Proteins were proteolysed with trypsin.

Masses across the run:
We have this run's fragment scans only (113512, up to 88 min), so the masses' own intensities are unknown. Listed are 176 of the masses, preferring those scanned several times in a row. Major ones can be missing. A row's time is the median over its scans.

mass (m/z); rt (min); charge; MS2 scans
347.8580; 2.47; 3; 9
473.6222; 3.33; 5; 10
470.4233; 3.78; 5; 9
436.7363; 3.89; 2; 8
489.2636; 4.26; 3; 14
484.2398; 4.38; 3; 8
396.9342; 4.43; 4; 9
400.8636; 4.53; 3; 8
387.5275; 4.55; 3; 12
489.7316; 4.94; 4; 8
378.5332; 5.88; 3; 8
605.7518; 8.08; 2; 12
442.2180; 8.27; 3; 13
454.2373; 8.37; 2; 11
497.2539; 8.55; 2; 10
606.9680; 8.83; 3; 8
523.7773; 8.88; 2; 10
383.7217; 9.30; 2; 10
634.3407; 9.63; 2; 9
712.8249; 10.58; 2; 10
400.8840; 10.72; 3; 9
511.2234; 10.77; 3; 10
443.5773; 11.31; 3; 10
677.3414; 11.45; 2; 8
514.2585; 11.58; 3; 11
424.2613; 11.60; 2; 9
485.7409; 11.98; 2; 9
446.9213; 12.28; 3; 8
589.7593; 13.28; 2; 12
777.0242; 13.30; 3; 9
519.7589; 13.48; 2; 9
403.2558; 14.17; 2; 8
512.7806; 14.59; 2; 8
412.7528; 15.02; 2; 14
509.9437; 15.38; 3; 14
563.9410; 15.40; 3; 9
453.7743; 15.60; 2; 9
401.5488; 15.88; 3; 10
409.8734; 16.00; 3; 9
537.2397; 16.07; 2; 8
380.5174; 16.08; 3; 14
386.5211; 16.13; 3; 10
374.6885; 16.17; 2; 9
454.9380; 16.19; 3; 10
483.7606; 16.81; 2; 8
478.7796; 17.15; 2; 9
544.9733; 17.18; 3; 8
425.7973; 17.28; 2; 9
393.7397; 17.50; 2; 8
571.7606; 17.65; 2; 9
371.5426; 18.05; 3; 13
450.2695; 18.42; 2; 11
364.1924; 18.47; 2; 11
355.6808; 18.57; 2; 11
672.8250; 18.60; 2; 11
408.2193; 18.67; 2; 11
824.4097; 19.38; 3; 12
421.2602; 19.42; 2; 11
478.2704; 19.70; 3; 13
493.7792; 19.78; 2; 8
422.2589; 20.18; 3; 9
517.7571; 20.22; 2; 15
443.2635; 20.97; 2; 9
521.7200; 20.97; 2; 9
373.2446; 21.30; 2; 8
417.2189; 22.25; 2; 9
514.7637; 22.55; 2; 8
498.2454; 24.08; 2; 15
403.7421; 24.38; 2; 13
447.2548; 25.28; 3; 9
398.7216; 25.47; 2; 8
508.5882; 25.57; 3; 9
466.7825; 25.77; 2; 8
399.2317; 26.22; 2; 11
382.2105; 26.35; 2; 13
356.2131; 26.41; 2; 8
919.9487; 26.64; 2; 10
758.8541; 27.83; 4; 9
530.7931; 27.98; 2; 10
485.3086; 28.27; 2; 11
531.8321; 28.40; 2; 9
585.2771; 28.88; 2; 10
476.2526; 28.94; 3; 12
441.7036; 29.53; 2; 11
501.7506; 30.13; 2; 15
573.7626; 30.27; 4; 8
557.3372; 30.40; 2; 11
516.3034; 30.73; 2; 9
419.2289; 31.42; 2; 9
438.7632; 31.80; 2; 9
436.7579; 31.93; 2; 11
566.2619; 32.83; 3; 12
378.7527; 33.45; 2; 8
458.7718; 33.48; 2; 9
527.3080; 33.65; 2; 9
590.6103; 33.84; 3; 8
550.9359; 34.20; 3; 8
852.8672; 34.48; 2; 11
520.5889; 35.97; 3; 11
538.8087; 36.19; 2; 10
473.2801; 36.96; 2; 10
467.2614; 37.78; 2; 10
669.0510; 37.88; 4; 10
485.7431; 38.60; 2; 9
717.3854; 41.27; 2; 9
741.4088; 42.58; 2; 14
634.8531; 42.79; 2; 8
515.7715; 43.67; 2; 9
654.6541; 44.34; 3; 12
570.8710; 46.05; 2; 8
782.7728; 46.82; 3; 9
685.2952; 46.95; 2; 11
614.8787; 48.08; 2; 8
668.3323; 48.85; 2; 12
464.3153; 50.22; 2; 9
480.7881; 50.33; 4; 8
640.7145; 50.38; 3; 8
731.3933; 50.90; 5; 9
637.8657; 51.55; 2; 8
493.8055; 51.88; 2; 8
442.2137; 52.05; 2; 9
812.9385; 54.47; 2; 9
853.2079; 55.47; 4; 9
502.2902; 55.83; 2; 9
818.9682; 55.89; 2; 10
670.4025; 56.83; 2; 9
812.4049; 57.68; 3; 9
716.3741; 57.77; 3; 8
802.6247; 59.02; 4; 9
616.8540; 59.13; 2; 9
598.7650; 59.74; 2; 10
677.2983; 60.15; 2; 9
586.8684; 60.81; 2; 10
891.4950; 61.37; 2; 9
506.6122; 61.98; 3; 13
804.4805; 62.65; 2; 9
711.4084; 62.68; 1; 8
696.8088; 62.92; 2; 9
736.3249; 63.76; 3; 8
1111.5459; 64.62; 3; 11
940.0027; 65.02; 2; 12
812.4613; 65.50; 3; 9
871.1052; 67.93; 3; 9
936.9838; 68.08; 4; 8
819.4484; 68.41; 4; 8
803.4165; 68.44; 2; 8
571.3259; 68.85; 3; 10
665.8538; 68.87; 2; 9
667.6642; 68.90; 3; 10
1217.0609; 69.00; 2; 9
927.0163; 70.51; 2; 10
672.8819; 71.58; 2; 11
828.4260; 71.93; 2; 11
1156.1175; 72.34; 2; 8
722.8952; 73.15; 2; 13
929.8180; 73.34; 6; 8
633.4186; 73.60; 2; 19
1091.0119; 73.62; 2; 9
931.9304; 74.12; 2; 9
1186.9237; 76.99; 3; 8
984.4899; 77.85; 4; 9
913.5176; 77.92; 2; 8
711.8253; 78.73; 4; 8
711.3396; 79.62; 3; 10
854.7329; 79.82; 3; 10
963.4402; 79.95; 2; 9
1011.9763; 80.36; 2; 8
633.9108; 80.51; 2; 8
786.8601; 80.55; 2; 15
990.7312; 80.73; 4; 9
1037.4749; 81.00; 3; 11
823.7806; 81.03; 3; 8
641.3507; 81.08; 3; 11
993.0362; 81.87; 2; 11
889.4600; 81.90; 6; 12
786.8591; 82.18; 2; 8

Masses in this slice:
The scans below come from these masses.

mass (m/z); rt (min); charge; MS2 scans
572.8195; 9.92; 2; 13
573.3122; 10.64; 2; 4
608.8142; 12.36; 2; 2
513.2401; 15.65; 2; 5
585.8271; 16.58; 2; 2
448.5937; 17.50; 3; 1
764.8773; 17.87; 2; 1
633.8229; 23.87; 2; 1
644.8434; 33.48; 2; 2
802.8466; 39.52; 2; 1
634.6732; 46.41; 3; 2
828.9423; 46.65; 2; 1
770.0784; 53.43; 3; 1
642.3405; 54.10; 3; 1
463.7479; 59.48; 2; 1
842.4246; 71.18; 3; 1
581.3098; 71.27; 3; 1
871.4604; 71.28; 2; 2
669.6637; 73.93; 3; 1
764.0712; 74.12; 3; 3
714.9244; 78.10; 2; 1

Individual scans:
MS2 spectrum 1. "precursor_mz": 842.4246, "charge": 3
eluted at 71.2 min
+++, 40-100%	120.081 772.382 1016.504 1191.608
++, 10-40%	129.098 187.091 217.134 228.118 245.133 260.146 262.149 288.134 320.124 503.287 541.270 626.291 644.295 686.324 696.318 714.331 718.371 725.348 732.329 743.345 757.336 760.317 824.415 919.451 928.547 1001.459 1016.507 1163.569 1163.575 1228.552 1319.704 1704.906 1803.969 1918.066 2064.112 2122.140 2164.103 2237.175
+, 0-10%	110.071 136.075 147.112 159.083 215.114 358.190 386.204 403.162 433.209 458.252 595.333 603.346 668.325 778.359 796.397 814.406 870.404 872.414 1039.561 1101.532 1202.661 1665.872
What each peak is: no ion series assigned
Best match: unidentified

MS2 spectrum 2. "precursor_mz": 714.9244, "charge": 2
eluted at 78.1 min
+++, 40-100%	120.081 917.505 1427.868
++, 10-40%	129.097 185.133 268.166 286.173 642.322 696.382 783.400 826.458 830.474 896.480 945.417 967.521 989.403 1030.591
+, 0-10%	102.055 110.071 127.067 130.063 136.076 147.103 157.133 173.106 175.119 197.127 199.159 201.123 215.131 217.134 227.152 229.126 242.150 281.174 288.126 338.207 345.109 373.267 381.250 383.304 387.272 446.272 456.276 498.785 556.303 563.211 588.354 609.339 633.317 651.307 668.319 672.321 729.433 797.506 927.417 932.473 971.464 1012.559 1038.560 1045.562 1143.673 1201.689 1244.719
What each peak is: {"a2": 157.133, "y1": 175.119, "b3-H2O": 268.166, "b3": 286.173, "b4-H2O": 381.250, "y3": 387.272, "y7": 830.474, "y8": 917.505, "y9": 1030.591, "y10": 1143.673, "y11": 1244.719}
Best match: LATLLSTLNDVLR (confidence 99%)

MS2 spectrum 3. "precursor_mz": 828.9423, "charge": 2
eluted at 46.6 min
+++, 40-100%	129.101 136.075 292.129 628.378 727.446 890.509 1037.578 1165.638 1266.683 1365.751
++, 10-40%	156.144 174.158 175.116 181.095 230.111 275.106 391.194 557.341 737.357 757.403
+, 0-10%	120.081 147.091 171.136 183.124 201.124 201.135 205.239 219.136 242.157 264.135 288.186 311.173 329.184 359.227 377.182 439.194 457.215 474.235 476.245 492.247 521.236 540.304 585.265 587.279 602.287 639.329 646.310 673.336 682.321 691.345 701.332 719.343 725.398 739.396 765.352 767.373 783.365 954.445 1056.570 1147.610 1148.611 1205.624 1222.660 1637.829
What each peak is: {"F immonium": 120.081, "Y immonium": 136.075, "y1": 175.116, "internal-VT": 201.124, "a2": 264.135, "b2-NH3": 275.106, "b2": 292.129, "internal-QVT-H2O": 311.173, "internal-QVT": 329.184, "internal-TQF": 377.182, "b3": 391.194, "b4-H2O": 474.235, "b4": 492.247, "y5": 557.341, "b5-H2O": 602.287, "y6": 628.378, "y7": 727.446, "b6": 767.373, "y8": 890.509, "y9": 1037.578, "y10-NH3": 1148.611, "y10": 1165.638, "y11": 1266.683, "y12": 1365.751}
Best match: YQVTQFYVAPTALR (confidence 99%)

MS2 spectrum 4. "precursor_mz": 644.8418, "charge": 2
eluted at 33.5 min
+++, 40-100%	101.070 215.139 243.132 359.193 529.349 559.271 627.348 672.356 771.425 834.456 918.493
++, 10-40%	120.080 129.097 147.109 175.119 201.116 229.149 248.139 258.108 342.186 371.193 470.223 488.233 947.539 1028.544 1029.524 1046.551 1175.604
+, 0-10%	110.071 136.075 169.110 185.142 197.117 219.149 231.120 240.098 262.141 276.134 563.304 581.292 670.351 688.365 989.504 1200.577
What each peak is: {"Q immonium": 101.070, "F immonium": 120.080, "a2": 215.139, "internal-EQ-H2O": 240.098, "b2": 243.132, "internal-QF-CO": 248.139, "internal-EQ": 258.108, "y2": 262.141, "internal-QF": 276.134, "y3": 359.193, "b3": 371.193, "y4-H2O": 470.223, "y4": 488.233, "y5": 559.271, "y6": 672.356, "y7": 771.425, "y8": 918.493, "y9-H2O": 1028.544, "y9-NH3": 1029.524, "y9": 1046.551, "y10": 1175.604}
Best match: IEQFVLAEPDK (confidence 99%)

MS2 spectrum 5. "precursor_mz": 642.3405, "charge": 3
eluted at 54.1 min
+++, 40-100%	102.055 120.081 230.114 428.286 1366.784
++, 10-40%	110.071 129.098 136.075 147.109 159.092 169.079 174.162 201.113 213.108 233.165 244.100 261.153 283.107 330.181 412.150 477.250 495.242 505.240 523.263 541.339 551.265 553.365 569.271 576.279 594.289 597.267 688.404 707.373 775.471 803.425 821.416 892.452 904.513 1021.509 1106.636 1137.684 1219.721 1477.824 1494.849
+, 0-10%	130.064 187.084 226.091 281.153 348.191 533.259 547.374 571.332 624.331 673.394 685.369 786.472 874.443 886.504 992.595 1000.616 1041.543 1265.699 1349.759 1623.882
What each peak is: {"a1": 102.055, "H immonium": 110.071, "F immonium": 120.081, "internal-SFL-H2O": 330.181, "internal-SFL": 348.191, "y4": 428.286, "b5-H2O": 576.279, "b5": 594.289, "b6": 707.373, "y7": 775.471, "b7": 821.416, "b8-H2O": 874.443, "y8-H2O": 886.504, "b8": 892.452, "y8": 904.513}
Best match: EDIHVLNAEESFLPALK (confidence 90%)

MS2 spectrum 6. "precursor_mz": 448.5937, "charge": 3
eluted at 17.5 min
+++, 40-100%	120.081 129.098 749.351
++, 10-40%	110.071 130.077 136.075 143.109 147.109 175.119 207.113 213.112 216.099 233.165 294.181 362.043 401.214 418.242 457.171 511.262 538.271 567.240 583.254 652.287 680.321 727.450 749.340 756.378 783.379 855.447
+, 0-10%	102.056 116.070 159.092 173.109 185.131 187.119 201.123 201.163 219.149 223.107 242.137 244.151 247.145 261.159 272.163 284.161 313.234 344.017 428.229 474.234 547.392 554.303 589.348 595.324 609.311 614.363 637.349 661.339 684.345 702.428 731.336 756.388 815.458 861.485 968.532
What each peak is: {"E immonium": 102.056, "H immonium": 110.071, "F immonium": 120.081, "y1": 175.119, "y3": 401.214, "y7²⁺": 428.229, "y4": 538.271, "y5": 609.311, "y6": 756.378, "y7": 855.447, "y8": 968.532}
Best match: KVFIVFAHPER selected as M+1 (confidence 98%)

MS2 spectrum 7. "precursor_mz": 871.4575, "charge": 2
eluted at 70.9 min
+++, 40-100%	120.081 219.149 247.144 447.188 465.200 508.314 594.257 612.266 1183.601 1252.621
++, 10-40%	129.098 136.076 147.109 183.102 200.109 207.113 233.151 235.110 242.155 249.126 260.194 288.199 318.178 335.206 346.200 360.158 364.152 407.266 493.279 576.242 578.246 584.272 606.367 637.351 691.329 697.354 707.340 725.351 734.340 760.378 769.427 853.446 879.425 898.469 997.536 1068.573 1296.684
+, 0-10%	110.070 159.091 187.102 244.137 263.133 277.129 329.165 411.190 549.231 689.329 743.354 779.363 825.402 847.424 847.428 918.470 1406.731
What each peak is: {"F immonium": 120.081, "Y immonium": 136.076, "a2": 219.149, "b2": 247.144, "b3": 318.178, "y4": 493.279, "y5": 606.367, "y6": 769.427, "y7": 898.469, "y8": 997.536, "y9": 1068.573, "y10": 1183.601, "y11": 1296.684, "y12-H2O": 1406.731}
Best match: FVAQIDAVEYIFQAK (confidence 99%)

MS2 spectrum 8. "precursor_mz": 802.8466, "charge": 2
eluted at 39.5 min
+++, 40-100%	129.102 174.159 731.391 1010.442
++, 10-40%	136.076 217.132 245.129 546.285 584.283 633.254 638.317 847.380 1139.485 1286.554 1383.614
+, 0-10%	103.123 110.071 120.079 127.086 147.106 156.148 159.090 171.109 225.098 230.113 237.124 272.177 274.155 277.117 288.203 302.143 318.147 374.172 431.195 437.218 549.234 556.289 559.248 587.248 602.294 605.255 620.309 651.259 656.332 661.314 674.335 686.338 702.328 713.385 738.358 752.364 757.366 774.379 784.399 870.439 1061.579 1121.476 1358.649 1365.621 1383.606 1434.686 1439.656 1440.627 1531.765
What each peak is: {"F immonium": 120.079, "Y immonium": 136.076, "y2": 288.203, "b3": 318.147, "internal-PFE": 374.172, "internal-GPFE": 431.195, "y4": 546.285, "y5": 661.314, "y7": 847.380, "y8": 1010.442, "y9-H2O": 1121.476, "y9": 1139.485, "y10": 1286.554, "y11": 1383.606, "y12": 1440.627}
Best match: YGPFEYDADEELR selected as M+1 (confidence 99%)

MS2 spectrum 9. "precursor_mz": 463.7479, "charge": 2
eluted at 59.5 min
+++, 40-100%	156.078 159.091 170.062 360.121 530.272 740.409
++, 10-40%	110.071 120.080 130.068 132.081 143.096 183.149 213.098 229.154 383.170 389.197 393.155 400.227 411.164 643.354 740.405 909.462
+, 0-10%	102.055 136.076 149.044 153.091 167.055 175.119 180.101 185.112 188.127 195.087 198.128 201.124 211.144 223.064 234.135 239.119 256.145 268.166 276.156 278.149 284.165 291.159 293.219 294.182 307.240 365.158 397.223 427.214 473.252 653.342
What each peak is: {"H immonium": 110.071, "F immonium": 120.080, "y1": 156.078, "W immonium": 159.091, "internal-PI-CO": 183.149, "y2-H2O": 195.087, "internal-PI": 211.144, "y2": 213.098, "a2": 256.145, "internal-PIG": 268.166, "b3": 397.223, "y4": 473.252, "y5": 530.272, "y6": 643.354, "y7": 740.409}
Best match: WPIGLFGH (confidence 99%)

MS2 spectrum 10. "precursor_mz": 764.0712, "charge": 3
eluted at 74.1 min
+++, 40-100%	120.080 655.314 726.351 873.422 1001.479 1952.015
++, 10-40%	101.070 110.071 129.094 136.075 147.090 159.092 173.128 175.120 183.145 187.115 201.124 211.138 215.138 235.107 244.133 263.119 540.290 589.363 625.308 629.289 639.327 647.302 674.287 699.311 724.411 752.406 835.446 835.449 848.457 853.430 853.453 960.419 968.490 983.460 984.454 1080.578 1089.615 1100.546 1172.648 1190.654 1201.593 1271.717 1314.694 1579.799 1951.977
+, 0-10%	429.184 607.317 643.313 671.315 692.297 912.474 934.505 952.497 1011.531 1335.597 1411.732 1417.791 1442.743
What each peak is: {"Q immonium": 101.070, "H immonium": 110.071, "F immonium": 120.080, "Y immonium": 136.075, "internal-TV-CO": 173.128, "y1": 175.120, "internal-TV": 201.124, "internal-IT": 215.138, "y4": 540.290, "internal-PIYHQ": 639.327, "y5": 655.314, "y6": 726.351, "internal-PIYHQI": 752.406, "b7": 848.457, "y7": 873.422, "y16-NH3²⁺": 968.490, "y8-H2O": 983.460, "y8-NH3": 984.454, "y8": 1001.479, "b9": 1089.615, "y9": 1100.546, "b10-H2O": 1172.648, "b10": 1190.654, "y10": 1201.593, "b11-H2O": 1271.717, "y11": 1314.694, "b12": 1417.791, "y12": 1442.743, "y13": 1579.799}
Best match: [Gln->pyro-Glu]-QLLPIYHQITVQFADLHDR (confidence 99%)

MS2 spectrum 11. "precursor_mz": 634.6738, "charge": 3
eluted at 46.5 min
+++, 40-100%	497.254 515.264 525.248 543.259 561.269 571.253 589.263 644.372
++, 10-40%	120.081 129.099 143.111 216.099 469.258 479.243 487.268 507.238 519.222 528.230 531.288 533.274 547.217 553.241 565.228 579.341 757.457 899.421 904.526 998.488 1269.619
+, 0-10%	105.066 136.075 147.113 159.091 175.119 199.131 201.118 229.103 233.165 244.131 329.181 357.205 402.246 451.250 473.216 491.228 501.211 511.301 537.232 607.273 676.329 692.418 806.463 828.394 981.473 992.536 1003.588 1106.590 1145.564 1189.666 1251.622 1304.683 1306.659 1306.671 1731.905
What each peak is: {"F immonium": 120.081, "y1": 175.119, "y3": 402.246, "y4": 531.288, "y5": 644.372, "y6": 757.457, "b9": 899.421, "y7": 904.526, "b10": 998.488, "y8": 1003.588, "b11": 1145.564, "y10": 1189.666, "y11": 1304.683, "y15": 1731.905}
Best match: AVNNAKDGEVFLLENLR (confidence 99%)

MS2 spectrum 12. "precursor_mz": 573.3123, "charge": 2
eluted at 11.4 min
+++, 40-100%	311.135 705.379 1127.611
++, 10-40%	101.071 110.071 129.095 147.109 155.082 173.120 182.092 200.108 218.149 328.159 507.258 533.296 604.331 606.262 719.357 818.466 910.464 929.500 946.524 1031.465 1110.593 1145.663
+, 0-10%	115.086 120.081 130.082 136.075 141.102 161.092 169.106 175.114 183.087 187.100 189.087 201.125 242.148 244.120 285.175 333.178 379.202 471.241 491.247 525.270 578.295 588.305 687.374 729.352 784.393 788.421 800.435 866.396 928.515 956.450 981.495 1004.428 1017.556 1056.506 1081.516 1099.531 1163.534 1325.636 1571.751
What each peak is: {"a1": 101.071, "b2-H2O": 182.092, "y2-NH3": 201.125, "y2": 218.149, "internal-QL": 242.148, "b3-NH3": 311.135, "b3": 328.159, "y3": 333.178, "b5-NH3": 525.270, "y5": 533.296, "y6": 604.331, "y7-H2O": 687.374, "y7": 705.379, "y8": 818.466, "b9-H2O": 910.464, "y9-H2O": 928.515, "y9-NH3": 929.500, "y9": 946.524, "b10-H2O": 981.495, "y10": 1017.556}
Best match: QAQLTASIN[Deamidated]AK (confidence 99%)

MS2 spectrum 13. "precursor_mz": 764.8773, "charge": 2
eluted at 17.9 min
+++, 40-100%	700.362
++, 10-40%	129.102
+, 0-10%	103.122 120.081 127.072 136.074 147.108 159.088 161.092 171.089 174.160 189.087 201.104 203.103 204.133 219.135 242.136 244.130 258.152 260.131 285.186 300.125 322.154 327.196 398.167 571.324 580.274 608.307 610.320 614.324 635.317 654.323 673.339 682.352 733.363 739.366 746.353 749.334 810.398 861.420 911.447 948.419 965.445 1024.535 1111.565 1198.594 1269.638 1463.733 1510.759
What each peak is: {"F immonium": 120.081, "y1-H2O": 129.102, "a2": 161.092, "b2": 189.087, "y5": 610.320, "y12²⁺": 635.317, "y6": 739.366, "y7": 810.398, "y8": 911.447, "y9": 1024.535, "y10": 1111.565, "y11": 1198.594, "y12": 1269.638}
Best match: TSAASSITAETQFSK (confidence 90%)

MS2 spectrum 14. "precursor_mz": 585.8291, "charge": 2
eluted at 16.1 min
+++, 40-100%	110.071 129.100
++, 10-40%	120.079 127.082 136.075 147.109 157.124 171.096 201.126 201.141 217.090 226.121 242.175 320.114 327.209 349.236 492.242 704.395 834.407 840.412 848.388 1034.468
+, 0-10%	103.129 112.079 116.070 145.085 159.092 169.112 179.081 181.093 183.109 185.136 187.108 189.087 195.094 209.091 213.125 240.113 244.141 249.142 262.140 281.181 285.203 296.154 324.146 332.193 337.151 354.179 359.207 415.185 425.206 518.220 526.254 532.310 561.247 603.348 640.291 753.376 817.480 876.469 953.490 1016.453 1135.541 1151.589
What each peak is: {"y2-NH3": 201.126, "b2-NH3": 209.091, "b2": 226.121, "y3": 332.193, "b3-NH3": 337.151, "b3": 354.179, "y5": 532.310, "y6": 603.348, "y7": 704.395, "y8": 817.480}
Best match: [Delta:H(2)C(2)]-QAQLTASINAK (confidence 40%)

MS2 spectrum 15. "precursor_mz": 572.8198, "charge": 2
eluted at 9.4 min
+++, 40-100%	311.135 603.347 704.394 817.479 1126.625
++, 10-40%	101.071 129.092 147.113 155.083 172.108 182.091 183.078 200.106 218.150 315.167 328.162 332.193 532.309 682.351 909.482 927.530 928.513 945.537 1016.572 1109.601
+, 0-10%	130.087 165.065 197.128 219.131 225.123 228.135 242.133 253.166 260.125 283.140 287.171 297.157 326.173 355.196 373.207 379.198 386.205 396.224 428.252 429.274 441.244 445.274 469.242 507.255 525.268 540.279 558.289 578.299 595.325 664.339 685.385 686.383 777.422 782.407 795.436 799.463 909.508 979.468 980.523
Against scan 12, this peptide measures about 0.99 Da lighter. The peaks in common include that scan's b3 and y2. Shifted by that mass: scan 12's y3 to 332.193, y5 to 532.309, y6 to 603.347, y7 to 704.394, y8 to 817.479.
What each peak is: {"a1": 101.071, "y1-NH3": 130.087, "y1": 147.113, "a2": 172.108, "b2-H2O": 182.091, "b2-NH3": 183.078, "y2": 218.150, "internal-IN": 228.135, "internal-TAS": 260.125, "b3-NH3": 311.135, "y3-NH3": 315.167, "b3": 328.162, "y3": 332.193, "internal-LTAS": 373.207, "internal-ASIN": 386.205, "y4-NH3": 428.252, "b4": 441.244, "y4": 445.274, "b5-NH3": 525.268, "y5": 532.309, "b6-H2O": 595.325, "y6": 603.347, "b7-H2O": 682.351, "y7-H2O": 686.383, "y7": 704.394, "b8-H2O": 795.436, "y8-H2O": 799.463, "y8": 817.479, "b9-H2O": 909.482, "y9-H2O": 927.530, "y9-NH3": 928.513, "y9": 945.537, "b10-H2O": 980.523, "y10": 1016.572}
Best match: QAQLTASINAK (confidence 99%)

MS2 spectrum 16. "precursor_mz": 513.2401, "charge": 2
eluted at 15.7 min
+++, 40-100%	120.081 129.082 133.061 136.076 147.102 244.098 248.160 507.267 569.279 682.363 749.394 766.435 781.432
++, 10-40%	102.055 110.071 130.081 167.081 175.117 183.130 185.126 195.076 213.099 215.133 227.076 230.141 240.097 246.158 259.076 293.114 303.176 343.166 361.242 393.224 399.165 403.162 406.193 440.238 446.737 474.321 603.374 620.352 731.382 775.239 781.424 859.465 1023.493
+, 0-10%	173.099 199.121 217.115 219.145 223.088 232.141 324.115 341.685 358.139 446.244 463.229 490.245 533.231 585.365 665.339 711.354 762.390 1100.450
What each peak is: {"a1": 102.055, "F immonium": 120.081, "y1": 175.117, "y2": 246.158, "b2-H2O": 259.076, "y3": 393.224, "y4-NH3": 490.245, "y4": 507.267, "y5": 620.352, "y6-H2O": 731.382, "y6": 749.394}
Best match: EM[Oxidation]ELNFAR (confidence 99%)

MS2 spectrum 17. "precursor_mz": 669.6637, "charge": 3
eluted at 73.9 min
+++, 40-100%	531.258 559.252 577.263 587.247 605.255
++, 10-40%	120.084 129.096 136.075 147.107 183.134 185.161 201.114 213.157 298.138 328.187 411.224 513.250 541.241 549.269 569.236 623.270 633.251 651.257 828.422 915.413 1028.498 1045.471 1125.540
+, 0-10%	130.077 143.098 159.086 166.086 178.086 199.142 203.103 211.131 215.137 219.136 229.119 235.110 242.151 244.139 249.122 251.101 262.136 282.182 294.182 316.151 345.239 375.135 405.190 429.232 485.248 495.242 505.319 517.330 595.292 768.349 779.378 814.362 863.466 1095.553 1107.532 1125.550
What each peak is: {"Y immonium": 136.075, "b2": 213.157, "y2": 262.136, "b3": 328.187, "b6": 768.349, "y6": 814.362, "y7": 915.413, "y8": 1028.498, "y9-H2O": 1107.532, "y9": 1125.550}
Best match: VIDYYNLPLTFEEFDK selected as M+1 (confidence 80%)

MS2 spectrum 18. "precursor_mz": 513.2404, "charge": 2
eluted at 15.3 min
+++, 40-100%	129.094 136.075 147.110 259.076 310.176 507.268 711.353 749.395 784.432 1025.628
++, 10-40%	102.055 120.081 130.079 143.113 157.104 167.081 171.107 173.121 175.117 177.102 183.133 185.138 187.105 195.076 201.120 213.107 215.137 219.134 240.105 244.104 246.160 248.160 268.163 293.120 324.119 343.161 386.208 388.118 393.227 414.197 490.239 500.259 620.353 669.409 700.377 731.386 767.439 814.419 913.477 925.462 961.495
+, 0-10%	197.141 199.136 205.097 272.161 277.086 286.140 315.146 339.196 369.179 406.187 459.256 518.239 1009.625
The same precursor as scan 16 and at about the same time. Shared peaks include that scan's y1, y2, y3, y4, y5 and y6.
What each peak is: {"a1": 102.055, "F immonium": 120.081, "y1": 175.117, "y2": 246.160, "b2-H2O": 259.076, "b2": 277.086, "b3-H2O": 388.118, "y3": 393.227, "y4-NH3": 490.239, "y4": 507.268, "y5": 620.353, "y6-H2O": 731.386, "y6": 749.395}
Best match: EM[Oxidation]ELNFAR (confidence 99%)

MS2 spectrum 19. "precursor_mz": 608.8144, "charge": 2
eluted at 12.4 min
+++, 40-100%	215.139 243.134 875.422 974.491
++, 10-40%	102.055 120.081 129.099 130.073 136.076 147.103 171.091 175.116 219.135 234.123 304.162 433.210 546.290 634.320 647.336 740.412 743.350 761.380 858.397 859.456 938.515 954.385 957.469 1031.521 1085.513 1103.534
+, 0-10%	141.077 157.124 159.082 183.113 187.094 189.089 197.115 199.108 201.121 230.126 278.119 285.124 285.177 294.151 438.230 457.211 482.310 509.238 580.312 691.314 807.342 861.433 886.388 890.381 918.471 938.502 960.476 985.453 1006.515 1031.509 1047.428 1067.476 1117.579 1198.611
What each peak is: {"E immonium": 102.055, "a2": 215.139, "b2": 243.134, "y2": 304.162, "y4": 546.290, "y5": 647.336, "y6": 761.380, "y7-NH3": 858.397, "y7": 875.422, "y8-NH3": 957.469, "y8": 974.491, "y9": 1103.534}
Best match: IEVNNTLEER (confidence 99%)

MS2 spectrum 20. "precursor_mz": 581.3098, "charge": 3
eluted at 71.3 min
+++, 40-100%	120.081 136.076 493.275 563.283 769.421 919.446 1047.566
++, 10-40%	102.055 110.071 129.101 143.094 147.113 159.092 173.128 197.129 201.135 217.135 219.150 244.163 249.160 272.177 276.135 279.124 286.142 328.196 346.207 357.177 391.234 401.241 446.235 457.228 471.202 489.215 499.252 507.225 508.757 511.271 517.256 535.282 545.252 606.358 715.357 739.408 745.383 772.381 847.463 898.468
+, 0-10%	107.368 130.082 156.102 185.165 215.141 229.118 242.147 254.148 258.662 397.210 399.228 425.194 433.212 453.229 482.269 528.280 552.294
Same neutral mass as scan 7, in a different charge state and at about the same time. Shared peaks include that scan's y4, y5, y6 and y7.
What each peak is: {"E immonium": 102.055, "F immonium": 120.081, "y1-H2O": 129.101, "Y immonium": 136.076, "y1": 147.113, "a2": 219.150, "y3-H2O": 328.196, "y3": 346.207, "internal-QID": 357.177, "b4": 446.235, "y4": 493.275, "y5": 606.358, "b7": 745.383, "y6": 769.421, "y7": 898.468}
Best match: FVAQIDAVEYIFQAK (confidence 99%)

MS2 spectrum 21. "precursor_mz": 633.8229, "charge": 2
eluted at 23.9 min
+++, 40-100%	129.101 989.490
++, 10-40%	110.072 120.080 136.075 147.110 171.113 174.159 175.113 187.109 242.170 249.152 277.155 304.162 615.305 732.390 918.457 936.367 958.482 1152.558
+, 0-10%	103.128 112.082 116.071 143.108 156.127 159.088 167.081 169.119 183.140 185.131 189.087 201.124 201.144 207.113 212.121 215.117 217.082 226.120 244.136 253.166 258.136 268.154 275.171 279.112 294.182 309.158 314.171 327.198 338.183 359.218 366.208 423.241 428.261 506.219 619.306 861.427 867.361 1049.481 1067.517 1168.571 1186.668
What each peak is: {"Y immonium": 136.075, "b2": 277.155, "y2": 304.162, "y4": 506.219, "y5": 619.306, "y6": 732.390, "y7": 861.427, "y8": 918.457, "y9": 989.490, "y10": 1152.558}
Best match: IYAGEIISDER selected as M+1 (confidence 99%)

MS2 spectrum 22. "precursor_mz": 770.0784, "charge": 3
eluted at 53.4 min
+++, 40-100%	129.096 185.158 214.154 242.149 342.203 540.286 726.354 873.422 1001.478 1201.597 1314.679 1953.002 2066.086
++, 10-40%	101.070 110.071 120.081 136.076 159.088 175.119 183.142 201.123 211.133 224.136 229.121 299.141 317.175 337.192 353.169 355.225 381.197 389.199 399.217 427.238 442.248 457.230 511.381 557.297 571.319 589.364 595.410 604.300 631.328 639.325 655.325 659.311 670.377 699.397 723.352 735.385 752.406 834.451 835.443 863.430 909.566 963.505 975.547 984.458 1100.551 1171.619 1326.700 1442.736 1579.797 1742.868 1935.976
What each peak is: {"a1": 101.070, "H immonium": 110.071, "F immonium": 120.081, "Y immonium": 136.076, "y1": 175.119, "internal-TV": 201.123, "a2": 214.154, "b2-H2O": 224.136, "b2": 242.149, "y4": 540.286, "internal-PIYHQ": 639.325, "y6": 726.354, "internal-PIYHQI": 752.406, "y14-NH3²⁺": 863.430, "y7": 873.422, "b8-H2O": 975.547, "y8-NH3": 984.458, "y8": 1001.478, "y9": 1100.551, "y10": 1201.597, "y11": 1314.679, "y12": 1442.736, "y13": 1579.797, "y14": 1742.868, "y16-NH3": 1935.976, "y16": 1953.002, "y17": 2066.086}
Best match: QLLPIYHQITVQFADLHDR selected as M+1 (confidence 99%)

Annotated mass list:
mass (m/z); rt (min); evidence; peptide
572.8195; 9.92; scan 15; QAQLTASINAK
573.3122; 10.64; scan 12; QAQLTASIN[Deamidated]AK
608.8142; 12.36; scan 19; IEVNNTLEER
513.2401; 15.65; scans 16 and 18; EM[Oxidation]ELNFAR
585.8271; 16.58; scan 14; [Delta:H(2)C(2)]-QAQLTASINAK (only a guess)
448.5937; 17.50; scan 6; KVFIVFAHPER selected as M+1
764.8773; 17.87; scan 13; TSAASSITAETQFSK
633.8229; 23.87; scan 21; IYAGEIISDER selected as M+1
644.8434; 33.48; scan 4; IEQFVLAEPDK
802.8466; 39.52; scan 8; YGPFEYDADEELR selected as M+1
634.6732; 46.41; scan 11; AVNNAKDGEVFLLENLR
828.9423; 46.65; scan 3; YQVTQFYVAPTALR
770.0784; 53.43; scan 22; QLLPIYHQITVQFADLHDR selected as M+1
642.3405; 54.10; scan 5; EDIHVLNAEESFLPALK
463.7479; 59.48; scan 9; WPIGLFGH
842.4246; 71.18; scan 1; unassigned
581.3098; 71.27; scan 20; FVAQIDAVEYIFQAK
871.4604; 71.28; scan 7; FVAQIDAVEYIFQAK
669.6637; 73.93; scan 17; VIDYYNLPLTFEEFDK selected as M+1 (uncertain)
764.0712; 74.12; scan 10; [Gln->pyro-Glu]-QLLPIYHQITVQFADLHDR
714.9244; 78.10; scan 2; LATLLSTLNDVLR